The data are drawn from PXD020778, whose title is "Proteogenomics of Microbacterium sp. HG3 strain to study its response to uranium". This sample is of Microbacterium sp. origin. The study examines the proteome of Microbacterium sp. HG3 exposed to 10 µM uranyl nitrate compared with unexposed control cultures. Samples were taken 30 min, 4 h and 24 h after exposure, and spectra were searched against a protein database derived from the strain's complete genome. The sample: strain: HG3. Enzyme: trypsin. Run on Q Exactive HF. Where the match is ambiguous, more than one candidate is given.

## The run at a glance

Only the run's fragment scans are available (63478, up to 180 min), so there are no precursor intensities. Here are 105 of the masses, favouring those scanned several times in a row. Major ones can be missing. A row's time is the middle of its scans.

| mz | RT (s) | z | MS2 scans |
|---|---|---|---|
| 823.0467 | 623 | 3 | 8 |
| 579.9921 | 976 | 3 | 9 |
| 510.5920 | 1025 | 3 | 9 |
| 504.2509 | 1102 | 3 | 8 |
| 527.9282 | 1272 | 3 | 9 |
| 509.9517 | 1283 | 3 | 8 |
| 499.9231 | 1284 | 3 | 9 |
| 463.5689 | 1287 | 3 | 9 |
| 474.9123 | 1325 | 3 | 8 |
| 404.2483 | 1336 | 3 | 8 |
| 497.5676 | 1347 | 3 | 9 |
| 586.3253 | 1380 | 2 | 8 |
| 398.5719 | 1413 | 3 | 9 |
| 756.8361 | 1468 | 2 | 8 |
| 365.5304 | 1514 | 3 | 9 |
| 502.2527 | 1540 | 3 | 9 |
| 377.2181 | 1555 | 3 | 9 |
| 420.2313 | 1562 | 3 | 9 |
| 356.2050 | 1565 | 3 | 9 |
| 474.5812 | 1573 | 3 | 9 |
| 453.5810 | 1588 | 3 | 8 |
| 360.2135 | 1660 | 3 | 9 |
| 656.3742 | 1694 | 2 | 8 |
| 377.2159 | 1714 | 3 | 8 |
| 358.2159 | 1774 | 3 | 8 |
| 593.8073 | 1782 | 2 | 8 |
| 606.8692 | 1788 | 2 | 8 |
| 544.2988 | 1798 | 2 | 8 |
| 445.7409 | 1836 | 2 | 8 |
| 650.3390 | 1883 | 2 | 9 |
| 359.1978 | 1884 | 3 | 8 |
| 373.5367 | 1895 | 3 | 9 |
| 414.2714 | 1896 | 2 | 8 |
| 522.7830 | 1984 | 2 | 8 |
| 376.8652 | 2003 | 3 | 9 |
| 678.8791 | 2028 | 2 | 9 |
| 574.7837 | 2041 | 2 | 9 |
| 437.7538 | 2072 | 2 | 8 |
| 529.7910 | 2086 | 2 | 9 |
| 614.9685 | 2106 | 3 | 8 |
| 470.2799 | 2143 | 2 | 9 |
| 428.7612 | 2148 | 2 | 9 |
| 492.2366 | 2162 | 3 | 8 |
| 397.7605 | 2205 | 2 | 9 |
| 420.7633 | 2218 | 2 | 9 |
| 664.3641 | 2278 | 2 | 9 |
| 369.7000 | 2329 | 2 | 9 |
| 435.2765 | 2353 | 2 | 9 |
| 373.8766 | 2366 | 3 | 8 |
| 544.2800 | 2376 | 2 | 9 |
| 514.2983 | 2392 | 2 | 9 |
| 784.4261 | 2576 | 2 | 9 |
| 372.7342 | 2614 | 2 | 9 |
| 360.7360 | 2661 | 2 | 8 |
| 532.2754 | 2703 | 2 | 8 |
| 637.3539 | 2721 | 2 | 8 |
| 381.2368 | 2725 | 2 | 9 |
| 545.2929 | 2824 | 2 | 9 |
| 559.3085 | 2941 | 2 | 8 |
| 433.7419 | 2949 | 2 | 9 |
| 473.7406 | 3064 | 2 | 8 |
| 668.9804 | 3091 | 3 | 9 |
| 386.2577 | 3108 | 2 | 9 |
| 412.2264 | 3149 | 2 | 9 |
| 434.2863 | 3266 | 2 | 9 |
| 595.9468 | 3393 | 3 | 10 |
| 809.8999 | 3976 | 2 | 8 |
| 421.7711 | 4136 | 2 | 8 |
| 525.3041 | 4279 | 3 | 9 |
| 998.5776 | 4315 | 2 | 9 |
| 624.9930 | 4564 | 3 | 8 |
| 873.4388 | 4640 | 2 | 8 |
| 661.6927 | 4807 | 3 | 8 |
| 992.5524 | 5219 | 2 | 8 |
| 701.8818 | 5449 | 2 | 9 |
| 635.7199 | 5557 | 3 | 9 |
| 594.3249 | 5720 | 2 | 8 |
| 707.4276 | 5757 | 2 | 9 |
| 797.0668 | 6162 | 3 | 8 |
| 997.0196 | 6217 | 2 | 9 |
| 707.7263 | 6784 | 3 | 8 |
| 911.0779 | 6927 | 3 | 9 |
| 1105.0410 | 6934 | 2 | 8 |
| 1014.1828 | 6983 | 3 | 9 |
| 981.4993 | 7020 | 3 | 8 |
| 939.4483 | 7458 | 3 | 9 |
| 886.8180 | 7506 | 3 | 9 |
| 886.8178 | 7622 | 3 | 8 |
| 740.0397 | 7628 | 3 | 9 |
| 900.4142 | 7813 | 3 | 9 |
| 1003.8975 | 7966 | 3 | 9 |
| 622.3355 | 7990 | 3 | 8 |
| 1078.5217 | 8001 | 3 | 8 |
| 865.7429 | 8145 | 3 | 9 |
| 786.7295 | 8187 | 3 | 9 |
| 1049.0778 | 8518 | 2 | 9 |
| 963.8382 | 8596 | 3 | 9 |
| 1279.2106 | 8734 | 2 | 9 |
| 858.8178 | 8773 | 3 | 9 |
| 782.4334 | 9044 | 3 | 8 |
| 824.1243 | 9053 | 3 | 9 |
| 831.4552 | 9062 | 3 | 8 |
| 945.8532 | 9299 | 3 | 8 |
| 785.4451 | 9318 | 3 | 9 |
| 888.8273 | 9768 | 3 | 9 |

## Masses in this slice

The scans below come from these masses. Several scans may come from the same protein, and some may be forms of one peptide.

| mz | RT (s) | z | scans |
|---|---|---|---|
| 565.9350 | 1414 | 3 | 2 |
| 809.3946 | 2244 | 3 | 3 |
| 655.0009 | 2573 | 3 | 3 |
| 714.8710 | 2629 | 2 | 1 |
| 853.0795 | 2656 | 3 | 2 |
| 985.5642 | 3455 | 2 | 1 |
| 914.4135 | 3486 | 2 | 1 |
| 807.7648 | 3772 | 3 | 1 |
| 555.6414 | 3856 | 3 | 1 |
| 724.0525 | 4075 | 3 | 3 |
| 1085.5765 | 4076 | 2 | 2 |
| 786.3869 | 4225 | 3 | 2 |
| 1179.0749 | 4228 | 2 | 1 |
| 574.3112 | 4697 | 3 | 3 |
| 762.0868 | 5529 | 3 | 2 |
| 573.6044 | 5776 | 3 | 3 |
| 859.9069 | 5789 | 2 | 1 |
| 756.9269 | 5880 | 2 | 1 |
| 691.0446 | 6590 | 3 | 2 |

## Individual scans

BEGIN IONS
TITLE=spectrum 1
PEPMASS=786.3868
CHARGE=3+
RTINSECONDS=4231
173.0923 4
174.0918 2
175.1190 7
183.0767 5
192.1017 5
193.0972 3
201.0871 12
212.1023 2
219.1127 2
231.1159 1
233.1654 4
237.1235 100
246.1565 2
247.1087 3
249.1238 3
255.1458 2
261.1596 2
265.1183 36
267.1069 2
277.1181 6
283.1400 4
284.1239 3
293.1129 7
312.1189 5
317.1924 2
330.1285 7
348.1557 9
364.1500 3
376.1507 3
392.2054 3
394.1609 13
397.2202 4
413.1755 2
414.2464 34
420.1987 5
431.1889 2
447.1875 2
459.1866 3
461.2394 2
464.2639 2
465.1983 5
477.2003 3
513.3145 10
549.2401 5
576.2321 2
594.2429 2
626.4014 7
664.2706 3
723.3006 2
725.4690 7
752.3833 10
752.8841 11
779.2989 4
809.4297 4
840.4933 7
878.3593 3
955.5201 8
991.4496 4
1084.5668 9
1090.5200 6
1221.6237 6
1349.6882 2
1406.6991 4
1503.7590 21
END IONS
Rank 1: TYEAEFLPGGAHEDDVIVPAAR 0.99
Explained peaks: {"a2+": 237.1235, "b2+": 265.1183, "y4+": 414.2464, "y15+": 1503.7590, "b3+": 394.1609, "int. EA": 201.0871, "y15++ 13C": 752.8841, "y5+": 513.3145, "y15++": 752.3833, "y10+": 1084.5668, "int. AEF": 348.1557, "y9+": 955.5201, "int. YE": 293.1129, "y6+": 626.4014, "y7+": 725.4690, "y1+": 175.1190, "int. EAE": 330.1285, "y8+": 840.4933, "y11+": 1221.6237, "int. EF": 277.1181, "int. PGGAH": 420.1987, "int. EAE-H2O": 312.1189, "b4+": 465.1983, "int. PGGAHE": 549.2401, "int. EA-H2O": 183.0767, "y4-NH3+": 397.2202, "int. PGGA": 283.1400, "int. EA-CO": 173.0923, "y14+": 1406.6991, "int. FL-CO": 233.1654, "int. EF-CO": 249.1238, "int. YEA": 364.1500, "b3-H2O+": 376.1507, "b2-H2O+": 247.1087, "int. EAEF": 477.2003, "b5+": 594.2429, "b4-H2O+": 447.1875, "b5-H2O+": 576.2321, "b6-H2O+": 723.3006, "int. PGG": 212.1023, "y13+": 1349.6882, "y3+": 317.1924, "int. FL": 261.1596, "int. AEFL": 461.2394, "y2+": 246.1565, "int. HE": 267.1069}

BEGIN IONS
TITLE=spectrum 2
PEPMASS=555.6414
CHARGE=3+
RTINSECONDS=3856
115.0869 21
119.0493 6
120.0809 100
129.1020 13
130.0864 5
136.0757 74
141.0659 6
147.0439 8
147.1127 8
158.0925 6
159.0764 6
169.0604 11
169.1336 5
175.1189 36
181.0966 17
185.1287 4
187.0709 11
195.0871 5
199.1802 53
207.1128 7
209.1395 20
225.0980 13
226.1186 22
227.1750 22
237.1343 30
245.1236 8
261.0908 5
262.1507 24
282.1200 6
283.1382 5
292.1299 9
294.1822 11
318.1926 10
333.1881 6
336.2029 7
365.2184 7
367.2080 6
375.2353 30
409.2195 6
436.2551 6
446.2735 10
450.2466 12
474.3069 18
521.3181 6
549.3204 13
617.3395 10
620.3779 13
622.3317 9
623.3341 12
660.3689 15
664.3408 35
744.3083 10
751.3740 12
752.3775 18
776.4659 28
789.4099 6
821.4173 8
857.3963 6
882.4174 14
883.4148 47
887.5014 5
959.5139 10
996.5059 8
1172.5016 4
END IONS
Rank 1: HVVGGVDPQGVALAAFK 0.99
Explained peaks: {"immonium F": 120.0809, "b7+": 664.3408, "b2+": 237.1343, "y8+": 776.4659, "a2+": 209.1395, "y1-H2O+": 129.1020, "y6+": 620.3779, "b5+": 450.2466, "y2+": 294.1822, "b3-H2O+": 318.1926, "y1+": 147.1127, "b3+": 336.2029, "y3+": 365.2184, "y4+": 436.2551, "y1-NH3+": 130.0864, "int. PQG": 283.1382, "y9-NH3+": 887.5014}
Another precursor seems to contribute: LLMENVSFR/2 at m/z 554.80, with y1+ 175.1189, b2+ 227.1750, y3+ 409.2195, y5+ 622.3317, y6+ 751.3740, y7+ 882.4174

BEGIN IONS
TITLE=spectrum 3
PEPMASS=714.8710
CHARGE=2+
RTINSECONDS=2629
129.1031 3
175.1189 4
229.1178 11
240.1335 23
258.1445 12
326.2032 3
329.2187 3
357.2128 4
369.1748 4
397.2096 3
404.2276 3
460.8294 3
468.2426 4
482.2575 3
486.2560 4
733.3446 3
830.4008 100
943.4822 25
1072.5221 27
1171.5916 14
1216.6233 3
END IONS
Rank 1: ASVVELPAEETQR 0.99
Explained peaks: {"y7+": 830.4008, "y9+": 1072.5221, "y8+": 943.4822, "b3-H2O+": 240.1335, "y10+": 1171.5916, "b3+": 258.1445, "int. VE": 229.1178, "y1+": 175.1189, "b5-H2O+": 468.2426, "b4+": 357.2128, "b5+": 486.2560, "a4+": 329.2187, "y6+": 733.3446, "y3+": 404.2276}

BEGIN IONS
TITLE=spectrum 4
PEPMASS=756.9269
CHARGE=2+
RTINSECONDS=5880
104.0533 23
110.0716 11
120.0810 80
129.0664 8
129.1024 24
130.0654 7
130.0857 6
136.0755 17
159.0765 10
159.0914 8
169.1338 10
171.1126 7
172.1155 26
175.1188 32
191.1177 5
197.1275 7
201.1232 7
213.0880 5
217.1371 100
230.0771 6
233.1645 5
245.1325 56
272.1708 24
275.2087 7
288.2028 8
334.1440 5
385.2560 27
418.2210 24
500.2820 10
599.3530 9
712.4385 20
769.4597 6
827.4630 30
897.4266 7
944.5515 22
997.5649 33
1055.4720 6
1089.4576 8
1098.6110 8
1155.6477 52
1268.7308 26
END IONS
Rank 1: MIIGTGIDLVDIPR 0.99
Explained peaks: {"a2+": 217.1371, "b2+": 245.1325, "y11+": 1155.6477, "y9+": 997.5649, "y1+": 175.1188, "y7+": 827.4630, "y3+": 385.2560, "y12+": 1268.7308, "y2+": 272.1708, "immonium M": 104.0533, "y6+": 712.4385, "y4+": 500.2820, "int. GT": 159.0765, "y5+": 599.3530, "y10+": 1098.6110, "int. IG": 171.1126}

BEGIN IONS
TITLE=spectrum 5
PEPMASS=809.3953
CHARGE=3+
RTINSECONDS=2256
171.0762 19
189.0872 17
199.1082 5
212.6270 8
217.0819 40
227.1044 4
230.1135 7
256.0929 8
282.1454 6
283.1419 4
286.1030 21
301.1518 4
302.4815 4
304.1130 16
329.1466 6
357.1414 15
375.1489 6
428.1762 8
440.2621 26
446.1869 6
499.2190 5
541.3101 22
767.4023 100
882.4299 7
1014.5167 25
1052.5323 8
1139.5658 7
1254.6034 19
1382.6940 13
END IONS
Rank 1: TDSAAAEPTTVKDSGIDPETPPRA 0.99
Explained peaks: {"y7+": 767.4023, "b2+": 217.0819, "y4+": 440.2621, "y5+": 541.3101, "b3-H2O+": 286.1030, "y12+": 1254.6034, "a2+": 189.0872, "b3+": 304.1130, "b4-H2O+": 357.1414, "y13+": 1382.6940, "y10+": 1052.5323, "b5-H2O+": 428.1762, "y8+": 882.4299, "y11+": 1139.5658, "int. SAA": 230.1135, "b5+": 446.1869, "b4+": 375.1489, "b6-H2O+": 499.2190, "int. PT": 199.1082, "int. EP": 227.1044, "int. SAAA": 301.1518}

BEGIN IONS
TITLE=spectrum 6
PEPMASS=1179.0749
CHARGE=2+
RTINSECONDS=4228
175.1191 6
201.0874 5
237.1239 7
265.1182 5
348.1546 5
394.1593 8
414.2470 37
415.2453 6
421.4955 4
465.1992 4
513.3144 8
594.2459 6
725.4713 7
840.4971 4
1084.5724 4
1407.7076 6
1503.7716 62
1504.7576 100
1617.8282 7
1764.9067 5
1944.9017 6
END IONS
Same neutral mass as scan 1, in a different charge state and at about the same time. Shared peaks include scan 1's b5+, y1+, y4+, y5+, y7+, y8+, y10+ and y15+.
Rank 1: TYEAEFLPGGAHEDDVIVPAAR 0.99
Explained peaks: {"y15+": 1503.7716, "y4+": 414.2470, "y5+": 513.3144, "b3+": 394.1593, "y7+": 725.4713, "a2+": 237.1239, "y1+": 175.1191, "b5+": 594.2459, "b2+": 265.1182, "int. EA": 201.0874, "int. AEF": 348.1546, "y8+": 840.4971, "y10+": 1084.5724, "b4+": 465.1992}

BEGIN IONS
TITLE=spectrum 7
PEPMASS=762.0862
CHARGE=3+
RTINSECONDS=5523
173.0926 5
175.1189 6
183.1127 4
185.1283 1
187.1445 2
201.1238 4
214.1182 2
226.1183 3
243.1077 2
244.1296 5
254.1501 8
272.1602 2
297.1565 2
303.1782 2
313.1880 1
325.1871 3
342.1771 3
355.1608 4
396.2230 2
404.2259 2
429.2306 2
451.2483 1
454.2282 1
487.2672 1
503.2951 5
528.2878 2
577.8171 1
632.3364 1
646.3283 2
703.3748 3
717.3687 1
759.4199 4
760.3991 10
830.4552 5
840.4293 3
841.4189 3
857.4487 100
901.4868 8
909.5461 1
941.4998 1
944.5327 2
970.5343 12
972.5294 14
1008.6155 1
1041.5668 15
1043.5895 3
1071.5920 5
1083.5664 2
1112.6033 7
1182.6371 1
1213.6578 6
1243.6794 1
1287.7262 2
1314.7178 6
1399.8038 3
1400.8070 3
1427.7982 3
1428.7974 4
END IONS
Rank 1: GRSPFTLAAAVTAALPGAEVTGAR 0.99
Explained peaks: {"y9+": 857.4487, "y11+": 1041.5668, "b10+": 972.5294, "y10+": 970.5343, "y8+": 760.3991, "b9+": 901.4868, "int. AVT-H2O": 254.1501, "y12+": 1112.6033, "y13+": 1213.6578, "b14+": 1314.7178, "y1+": 175.1189, "y5+": 503.2951, "int. TA": 173.0926, "b11+": 1071.5920, "int. TAA": 244.1296, "b8+": 830.4552, "b15+ 13C": 1428.7974, "b7+": 759.4199, "int. VT-H2O": 183.1127, "int. VT": 201.1238, "int. PGAE": 355.1608, "b15+": 1427.7982, "a15+ 13C": 1400.8070, "y9-NH3+": 840.4293, "a15+": 1399.8038, "y7+": 703.3748, "int. PGA": 226.1183, "int. AVT": 272.1602, "y9++": 429.2306, "b6+": 646.3283, "y4+": 404.2259, "a10+": 944.5327, "y3+": 303.1782, "int. AAA": 214.1182, "y6+": 632.3364, "int. PGAEV": 454.2282, "int. LA": 185.1283, "b9++": 451.2483, "b12-H2O++": 577.8171, "int. AAAV": 313.1880, "b13+": 1243.6794}

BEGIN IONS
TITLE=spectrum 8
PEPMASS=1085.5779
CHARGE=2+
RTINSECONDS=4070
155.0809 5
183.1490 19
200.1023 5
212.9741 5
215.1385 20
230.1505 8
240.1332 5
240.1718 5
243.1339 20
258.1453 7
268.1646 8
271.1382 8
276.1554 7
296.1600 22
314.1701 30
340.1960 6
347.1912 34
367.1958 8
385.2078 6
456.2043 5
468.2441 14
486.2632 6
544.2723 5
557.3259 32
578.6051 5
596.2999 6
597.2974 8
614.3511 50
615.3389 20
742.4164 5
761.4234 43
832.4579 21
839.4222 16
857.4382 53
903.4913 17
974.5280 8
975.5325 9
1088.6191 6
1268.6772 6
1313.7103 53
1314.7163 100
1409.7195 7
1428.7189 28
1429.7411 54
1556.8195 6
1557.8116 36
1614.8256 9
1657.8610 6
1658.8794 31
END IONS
Rank 1: ELAAQTKDPELAAAFGPIAEK 0.99
Explained peaks: {"y13+": 1313.7103, "b8+": 857.4382, "y6+": 614.3511, "y7+": 761.4234, "y3+": 347.1912, "y5+": 557.3259, "b3+": 314.1701, "y14+": 1428.7189, "b3-H2O+": 296.1600, "y8+": 832.4579, "b2+": 243.1339, "a2+": 215.1385, "y9+": 903.4913, "b8-H2O+": 839.4222, "y10+ 13C": 975.5325, "int. AAQ": 271.1382, "b6-NH3+": 597.2974, "y10+": 974.5280, "b4-H2O+": 367.1958, "int. GPI": 268.1646, "int. TK": 230.1505, "b14+": 1409.7195, "y2+": 276.1554, "y2-H2O+": 258.1453, "b6-H2O+": 596.2999, "b15+": 1556.8195, "b4+": 385.2078, "y16+": 1657.8610, "int. AQ": 200.1023, "b7+": 742.4164, "int. GP": 155.0809}

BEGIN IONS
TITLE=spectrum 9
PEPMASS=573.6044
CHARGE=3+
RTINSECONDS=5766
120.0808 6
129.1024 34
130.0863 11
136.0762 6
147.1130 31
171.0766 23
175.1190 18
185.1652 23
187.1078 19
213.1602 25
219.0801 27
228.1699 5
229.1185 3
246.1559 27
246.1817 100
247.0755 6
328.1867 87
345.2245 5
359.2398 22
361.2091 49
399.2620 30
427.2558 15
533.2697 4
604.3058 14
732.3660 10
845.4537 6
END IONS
Rank 1: DMADLEAQLQAATDAR 0.90
Explained peaks: {"y2+": 246.1559, "a2+": 219.0801, "y1+": 175.1190, "y6+": 604.3058, "y7+": 732.3660, "b2+": 247.0755, "y8+": 845.4537, "y5+": 533.2697}

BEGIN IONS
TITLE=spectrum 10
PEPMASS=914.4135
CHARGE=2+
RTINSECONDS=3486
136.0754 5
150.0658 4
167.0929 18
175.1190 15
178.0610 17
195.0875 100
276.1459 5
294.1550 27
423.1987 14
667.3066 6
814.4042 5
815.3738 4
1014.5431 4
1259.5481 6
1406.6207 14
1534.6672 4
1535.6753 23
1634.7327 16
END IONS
Rank 1: GHVEFDEVTFGYNGEK 0.90
Explained peaks: {"b2+": 195.0875, "b3+": 294.1550, "a2+": 167.0929, "b4+": 423.1987, "y6+": 667.3066, "immonium Y": 136.0754, "b3-H2O+": 276.1459, "y13+": 1534.6672}

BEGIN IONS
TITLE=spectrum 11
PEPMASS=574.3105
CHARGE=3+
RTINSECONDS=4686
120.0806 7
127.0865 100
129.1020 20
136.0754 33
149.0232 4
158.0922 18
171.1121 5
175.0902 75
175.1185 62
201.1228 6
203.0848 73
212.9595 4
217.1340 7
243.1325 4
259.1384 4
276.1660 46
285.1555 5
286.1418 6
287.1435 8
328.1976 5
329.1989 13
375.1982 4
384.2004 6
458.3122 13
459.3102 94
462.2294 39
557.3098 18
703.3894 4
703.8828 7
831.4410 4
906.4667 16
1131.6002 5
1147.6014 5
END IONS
Rank 1: AMLPFRVPAYIGETR 0.90
Explained peaks: {"a2+": 175.0902, "b2+": 203.0848, "y1+": 175.1185, "y2+": 276.1660, "y4+": 462.2294, "immonium Y": 136.0754, "y1-NH3+": 158.0922, "y8+": 906.4667, "immonium F": 120.0806, "int. IG": 171.1121, "y2-NH3+": 259.1384}

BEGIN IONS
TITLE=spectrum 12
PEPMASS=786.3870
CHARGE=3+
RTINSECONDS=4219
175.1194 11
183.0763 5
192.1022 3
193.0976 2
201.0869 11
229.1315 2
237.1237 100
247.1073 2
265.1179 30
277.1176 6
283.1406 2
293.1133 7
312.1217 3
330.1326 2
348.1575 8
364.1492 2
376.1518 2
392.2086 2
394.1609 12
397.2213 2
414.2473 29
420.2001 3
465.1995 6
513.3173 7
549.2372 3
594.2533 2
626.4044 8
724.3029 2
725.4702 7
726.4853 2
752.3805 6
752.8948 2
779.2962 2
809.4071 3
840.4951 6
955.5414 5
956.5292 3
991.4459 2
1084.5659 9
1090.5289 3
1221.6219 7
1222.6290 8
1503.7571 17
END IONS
The same precursor as scan 1 and at about the same time. Recurring here: that scan's y5+, y6+, y7+, y8+, y10+, y11+, y15+ and y15++.
Rank 1: TYEAEFLPGGAHEDDVIVPAAR 0.99
Explained peaks: {"a2+": 237.1237, "b2+": 265.1179, "y4+": 414.2473, "y15+": 1503.7571, "b3+": 394.1609, "y1+": 175.1194, "int. EA": 201.0869, "y10+": 1084.5659, "int. AEF": 348.1575, "y11+ 13C": 1222.6290, "y6+": 626.4044, "y11+": 1221.6219, "int. YE": 293.1133, "y7+": 725.4702, "y5+": 513.3173, "b4+": 465.1995, "int. EF": 277.1176, "y15++": 752.3805, "y8+": 840.4951, "int. EA-H2O": 183.0763, "int. EAE-H2O": 312.1217, "int. PGGAH": 420.2001, "int. EAE": 330.1326, "b3-H2O+": 376.1518, "y4-NH3+": 397.2213, "int. YEA": 364.1492, "b2-H2O+": 247.1073, "y2-NH3+": 229.1315, "int. PGGA": 283.1406}

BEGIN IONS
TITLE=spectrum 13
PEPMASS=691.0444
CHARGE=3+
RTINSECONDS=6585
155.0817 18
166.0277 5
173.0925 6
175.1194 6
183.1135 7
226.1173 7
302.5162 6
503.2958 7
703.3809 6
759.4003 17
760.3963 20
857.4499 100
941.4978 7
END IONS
Compared with scan 7, this peptide measures about 213.13 Da lighter. Shared peaks include scan 7's y1+, y5+, y7+, y8+ and y9+. Shifted by that mass: scan 7's b10+ to 759.4003 (b8+ here).
Rank 1: SPFTLAAAVTAALPGAEVTGAR 0.90
Explained peaks: {"y9+": 857.4499, "y8+": 760.3963, "int. PG": 155.0817, "b8+": 759.4003, "y5+": 503.2958, "int. PGA": 226.1173, "y1+": 175.1194, "int. TA": 173.0925, "y7+": 703.3809}

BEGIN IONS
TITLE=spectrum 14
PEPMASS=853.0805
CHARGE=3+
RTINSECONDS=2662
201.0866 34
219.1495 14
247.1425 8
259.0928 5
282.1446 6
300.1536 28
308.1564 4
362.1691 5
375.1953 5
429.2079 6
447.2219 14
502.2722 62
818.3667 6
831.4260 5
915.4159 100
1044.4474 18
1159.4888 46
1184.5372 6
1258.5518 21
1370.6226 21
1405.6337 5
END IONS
Rank 1: EEVAAQRAEAEADAERITDQAQR 0.60
Explained peaks: {"y4+": 502.2722, "y5-H2O++": 300.1536, "b13+": 1370.6226, "b11+": 1184.5372, "y7+": 831.4260, "b2+": 259.0928}
Another precursor seems to contribute: EAVFVDEPGPSSDEAR/2 at m/z 852.89, with b2+ 201.0866, y3+ 375.1953, b4+ 447.2219, y8+ 818.3667, y9+ 915.4159, y11+ 1159.4888, y12+ 1258.5518

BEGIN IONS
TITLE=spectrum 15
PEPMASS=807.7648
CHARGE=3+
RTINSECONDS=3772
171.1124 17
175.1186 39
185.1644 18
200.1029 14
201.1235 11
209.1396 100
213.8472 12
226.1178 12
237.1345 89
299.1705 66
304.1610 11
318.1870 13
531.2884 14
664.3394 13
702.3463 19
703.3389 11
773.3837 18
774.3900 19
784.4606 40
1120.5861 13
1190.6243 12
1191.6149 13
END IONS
Rank 1: HVVGGVDPQGVALAAFKAPTAEER isolated at M+2 0.90
Explained peaks: {"a2+": 209.1396, "b2+": 237.1345, "y1+": 175.1186, "y6+": 702.3463, "y7+ 13C": 774.3900, "y7+": 773.3837, "int. VA": 171.1124, "b7+": 664.3394, "b3-H2O+": 318.1870, "y11+": 1190.6243, "int. PQ": 226.1178, "y2+": 304.1610}

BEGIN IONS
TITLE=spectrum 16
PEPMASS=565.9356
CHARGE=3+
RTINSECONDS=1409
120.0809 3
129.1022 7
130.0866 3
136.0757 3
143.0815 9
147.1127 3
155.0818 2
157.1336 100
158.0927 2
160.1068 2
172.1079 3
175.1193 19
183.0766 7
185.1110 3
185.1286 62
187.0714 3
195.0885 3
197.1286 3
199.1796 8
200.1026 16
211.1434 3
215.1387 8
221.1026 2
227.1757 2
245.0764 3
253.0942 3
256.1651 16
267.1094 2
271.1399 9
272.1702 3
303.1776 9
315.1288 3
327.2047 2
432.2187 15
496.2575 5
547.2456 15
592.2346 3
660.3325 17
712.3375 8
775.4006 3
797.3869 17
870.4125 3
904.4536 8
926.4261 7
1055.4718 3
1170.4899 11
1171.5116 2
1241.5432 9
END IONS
Rank 1: ALAAQADEEHLDEGAR 0.99
Explained peaks: {"a2+": 157.1336, "b2+": 185.1286, "y1+": 175.1193, "y6+": 660.3325, "y7+": 797.3869, "int. AQ": 200.1026, "b3+": 256.1651, "y4+": 432.2187, "y5+": 547.2456, "y10+": 1170.4899, "y3+": 303.1776, "int. AAQ": 271.1399, "y11+": 1241.5432, "int. AA": 143.0815, "y8+": 926.4261, "int. AQ-CO": 172.1079, "int. DE": 245.0764, "int. AD": 187.0714, "y9+": 1055.4718, "int. QAD": 315.1288, "y1-NH3+": 158.0927, "b4+": 327.2047, "int. EH": 267.1094}

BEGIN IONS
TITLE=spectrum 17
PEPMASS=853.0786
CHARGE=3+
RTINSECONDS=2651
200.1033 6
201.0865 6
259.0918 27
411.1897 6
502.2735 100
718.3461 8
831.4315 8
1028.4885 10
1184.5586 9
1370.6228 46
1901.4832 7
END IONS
Rank 1: EEVAAQRAEAEADAERITDQAQR 0.90
Explained peaks: {"y4+": 502.2735, "b13+": 1370.6228, "b2+": 259.0918, "b19++": 1028.4885, "b11+": 1184.5586, "y7+": 831.4315, "y6+": 718.3461, "b4-H2O+": 411.1897, "int. AQ": 200.1033, "int. AE": 201.0865}

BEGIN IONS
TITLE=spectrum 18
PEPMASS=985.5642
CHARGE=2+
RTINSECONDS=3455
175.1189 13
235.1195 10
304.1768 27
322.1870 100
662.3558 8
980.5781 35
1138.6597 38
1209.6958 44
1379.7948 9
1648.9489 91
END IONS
Rank 1: ALHPTAAVAGTPTPAAIAAIR 0.90
Explained peaks: {"b3+": 322.1870, "y18+": 1648.9489, "y13+": 1209.6958, "y12+": 1138.6597, "y10+": 980.5781, "b3-H2O+": 304.1768, "y1+": 175.1189, "int. HP": 235.1195, "y15+": 1379.7948, "b7+": 662.3558}

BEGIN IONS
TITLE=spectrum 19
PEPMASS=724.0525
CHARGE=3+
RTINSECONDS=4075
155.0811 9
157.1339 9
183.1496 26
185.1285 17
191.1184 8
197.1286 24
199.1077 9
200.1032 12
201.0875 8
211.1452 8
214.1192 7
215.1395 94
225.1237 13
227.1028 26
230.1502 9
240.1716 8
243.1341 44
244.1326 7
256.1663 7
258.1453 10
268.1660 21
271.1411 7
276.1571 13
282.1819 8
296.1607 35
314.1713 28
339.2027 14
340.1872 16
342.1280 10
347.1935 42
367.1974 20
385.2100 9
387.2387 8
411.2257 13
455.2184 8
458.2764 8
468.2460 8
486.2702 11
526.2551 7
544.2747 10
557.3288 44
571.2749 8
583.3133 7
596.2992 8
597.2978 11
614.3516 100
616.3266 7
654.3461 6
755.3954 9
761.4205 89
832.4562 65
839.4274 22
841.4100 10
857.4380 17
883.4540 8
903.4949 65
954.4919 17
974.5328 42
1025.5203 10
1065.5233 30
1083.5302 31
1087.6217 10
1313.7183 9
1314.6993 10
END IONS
The same neutral mass as scan 8, at another charge and at about the same time. The peaks in common include that scan's y3+, y5+, y6+, y7+, y8+, y9+, y10+ and y13+.
Rank 1: ELAAQTKDPELAAAFGPIAEK 0.99
Explained peaks: {"y6+": 614.3516, "a2+": 215.1395, "y7+": 761.4205, "y8+": 832.4562, "y9+": 903.4949, "y5+": 557.3288, "b2+": 243.1341, "y3+": 347.1935, "y10+": 974.5328, "b3-H2O+": 296.1607, "b10+": 1083.5302, "b10-H2O+": 1065.5233, "b3+": 314.1713, "int. PI-CO": 183.1496, "int. PE": 227.1028, "b8-H2O+": 839.4274, "int. GPI": 268.1660, "b4-H2O+": 367.1974, "int. LA": 185.1285, "b8+": 857.4380, "b9+": 954.4919, "int. PEL": 340.1872, "int. GPIA": 339.2027, "int. PELA": 411.2257, "y2+": 276.1571, "b2-H2O+": 225.1237, "int. AQ": 200.1032, "y2-H2O+": 258.1453, "y11+": 1087.6217, "int. DPE": 342.1280, "y13+": 1313.7183, "b4+": 385.2100, "int. GP": 155.0811, "int. TK": 230.1502, "int. LA-CO": 157.1339, "int. PE-CO": 199.1077, "int. PI": 211.1452, "b6-H2O+": 596.2992, "int. PIA": 282.1819, "int. AE": 201.0875, "int. AAA": 214.1192, "int. AAQ": 271.1411, "int. LAA": 256.1663}

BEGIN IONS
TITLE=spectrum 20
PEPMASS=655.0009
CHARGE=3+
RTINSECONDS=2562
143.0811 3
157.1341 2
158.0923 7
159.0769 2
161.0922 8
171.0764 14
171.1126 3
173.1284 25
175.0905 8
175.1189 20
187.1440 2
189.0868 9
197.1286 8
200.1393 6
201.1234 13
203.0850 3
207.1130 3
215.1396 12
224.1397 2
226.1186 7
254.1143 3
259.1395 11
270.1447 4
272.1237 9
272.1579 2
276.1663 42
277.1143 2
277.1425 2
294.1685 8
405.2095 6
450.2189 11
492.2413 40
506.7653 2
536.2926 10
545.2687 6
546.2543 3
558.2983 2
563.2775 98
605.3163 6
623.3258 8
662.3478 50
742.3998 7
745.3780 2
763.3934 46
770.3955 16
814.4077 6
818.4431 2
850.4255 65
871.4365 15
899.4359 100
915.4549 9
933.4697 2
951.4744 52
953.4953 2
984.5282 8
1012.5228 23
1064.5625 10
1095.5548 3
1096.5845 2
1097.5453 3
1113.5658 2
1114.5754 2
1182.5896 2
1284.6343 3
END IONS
Rank 1: HRLESFEITSTVASETR 0.99
Explained peaks: {"b7+": 899.4359, "y5+": 563.2775, "y8+": 850.4255, "y9+": 951.4744, "y6+": 662.3478, "y7+": 763.3934, "y2+": 276.1663, "y4+": 492.2413, "int. TV-CO": 173.1284, "b8+": 1012.5228, "y1+": 175.1189, "b6+": 770.3955, "a7+": 871.4365, "int. TS-H2O": 171.0764, "int. TV": 201.1234, "int. IT": 215.1396, "b7++": 450.2189, "y2-NH3+": 259.1395, "b4+": 536.2926, "y10+": 1064.5625, "int. TS": 189.0868, "b2+": 294.1685, "b5+": 623.3258, "int. TS-CO": 161.0922, "a8+": 984.5282, "int. IT-H2O": 197.1286, "a6+": 742.3998, "y1-NH3+": 158.0923, "y3+": 405.2095, "b5-H2O+": 605.3163, "y5-H2O+": 545.2687, "b9-H2O+": 1095.5548, "int. VA": 171.1126, "y5-NH3+": 546.2543, "int. AS": 159.0769, "b2-NH3+": 277.1425, "int. TVA": 272.1579, "y9-H2O+": 933.4697, "b9+ 13C": 1114.5754, "b9+": 1113.5658, "b8++": 506.7653, "int. IT-CO": 187.1440, "y7-H2O+": 745.3780, "b10-H2O+": 1182.5896}

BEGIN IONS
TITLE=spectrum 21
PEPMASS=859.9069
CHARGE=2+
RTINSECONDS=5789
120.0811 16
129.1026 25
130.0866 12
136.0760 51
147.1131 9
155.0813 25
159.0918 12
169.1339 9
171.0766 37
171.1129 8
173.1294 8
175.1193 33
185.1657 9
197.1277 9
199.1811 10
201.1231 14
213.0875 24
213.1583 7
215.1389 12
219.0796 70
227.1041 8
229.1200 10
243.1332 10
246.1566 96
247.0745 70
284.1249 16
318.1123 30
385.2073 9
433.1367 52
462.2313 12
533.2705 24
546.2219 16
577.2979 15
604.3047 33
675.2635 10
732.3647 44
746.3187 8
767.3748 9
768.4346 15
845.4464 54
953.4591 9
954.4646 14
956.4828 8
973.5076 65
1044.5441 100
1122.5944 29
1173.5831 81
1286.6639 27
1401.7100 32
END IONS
The same neutral mass as scan 9, in a different charge state and at about the same time. Recurring here: that scan's b2+, y1+, y2+, y5+, y6+, y7+ and y8+.
Rank 1: DMADLEAQLQAATDAR 0.99
Explained peaks: {"y10+": 1044.5441, "y2+": 246.1566, "y11+": 1173.5831, "a2+": 219.0796, "b2+": 247.0745, "y9+": 973.5076, "y8+": 845.4464, "b4+": 433.1367, "y7+": 732.3647, "y1+": 175.1193, "y6+": 604.3047, "y13+": 1401.7100, "b3+": 318.1123, "y12+": 1286.6639, "y5+": 533.2705, "b5+": 546.2219, "int. DL-CO": 201.1231, "y4+": 462.2313, "int. LE-CO": 215.1389, "int. LE": 243.1332, "int. DL": 229.1200, "b6+": 675.2635, "y9-NH3+": 956.4828}

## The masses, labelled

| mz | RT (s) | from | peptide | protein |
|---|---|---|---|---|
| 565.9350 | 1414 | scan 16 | ALAAQADEEHLDEGAR | - |
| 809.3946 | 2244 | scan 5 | TDSAAAEPTTVKDSGIDPETPPRA | - |
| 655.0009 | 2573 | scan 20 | HRLESFEITSTVASETR | - |
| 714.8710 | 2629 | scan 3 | ASVVELPAEETQR | - |
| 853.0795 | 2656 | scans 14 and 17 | EEVAAQRAEAEADAERITDQAQR | - |
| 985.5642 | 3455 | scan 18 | ALHPTAAVAGTPTPAAIAAIR | - |
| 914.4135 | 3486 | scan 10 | GHVEFDEVTFGYNGEK | - |
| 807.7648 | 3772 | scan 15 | HVVGGVDPQGVALAAFKAPTAEER isolated at M+2 | Polyphosphate kinase 2 family protein (A0ACD4B4C7) |
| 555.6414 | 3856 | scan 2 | HVVGGVDPQGVALAAFK | Polyphosphate kinase 2 family protein (A0ACD4B4C7) |
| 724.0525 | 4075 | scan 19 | ELAAQTKDPELAAAFGPIAEK | - |
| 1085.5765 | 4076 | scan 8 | ELAAQTKDPELAAAFGPIAEK | - |
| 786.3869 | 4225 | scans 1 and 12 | TYEAEFLPGGAHEDDVIVPAAR | - |
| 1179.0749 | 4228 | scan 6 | TYEAEFLPGGAHEDDVIVPAAR | - |
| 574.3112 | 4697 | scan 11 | AMLPFRVPAYIGETR | Aminoglycoside phosphotransferase domain-containing protein (A0A4Y4B521) |
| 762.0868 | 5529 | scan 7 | GRSPFTLAAAVTAALPGAEVTGAR | Aminoglycoside phosphotransferase domain-containing protein (A0A4Y4B521) |
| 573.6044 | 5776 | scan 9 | DMADLEAQLQAATDAR | - |
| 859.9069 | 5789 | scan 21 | DMADLEAQLQAATDAR | - |
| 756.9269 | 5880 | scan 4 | MIIGTGIDLVDIPR | Holo-ACP synthase (A0ACD4B969) |
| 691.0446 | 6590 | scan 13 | SPFTLAAAVTAALPGAEVTGAR | Aminoglycoside phosphotransferase domain-containing protein (A0A4Y4B521) |

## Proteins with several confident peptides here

- Scans 2 and 15: 2 peptides of Polyphosphate kinase 2 family protein (NMQ05_14785, A0ACD4B4C7, Microbacterium maritypicum). These scans cover residues 85-108 of its 280 residues.
- Scans 7, 11 and 13: 3 peptides of Aminoglycoside phosphotransferase domain-containing protein (MLI01_17330, A0A4Y4B521, Microbacterium maritypicum). These scans cover residues 26-49 and 102-116 of its 477 residues.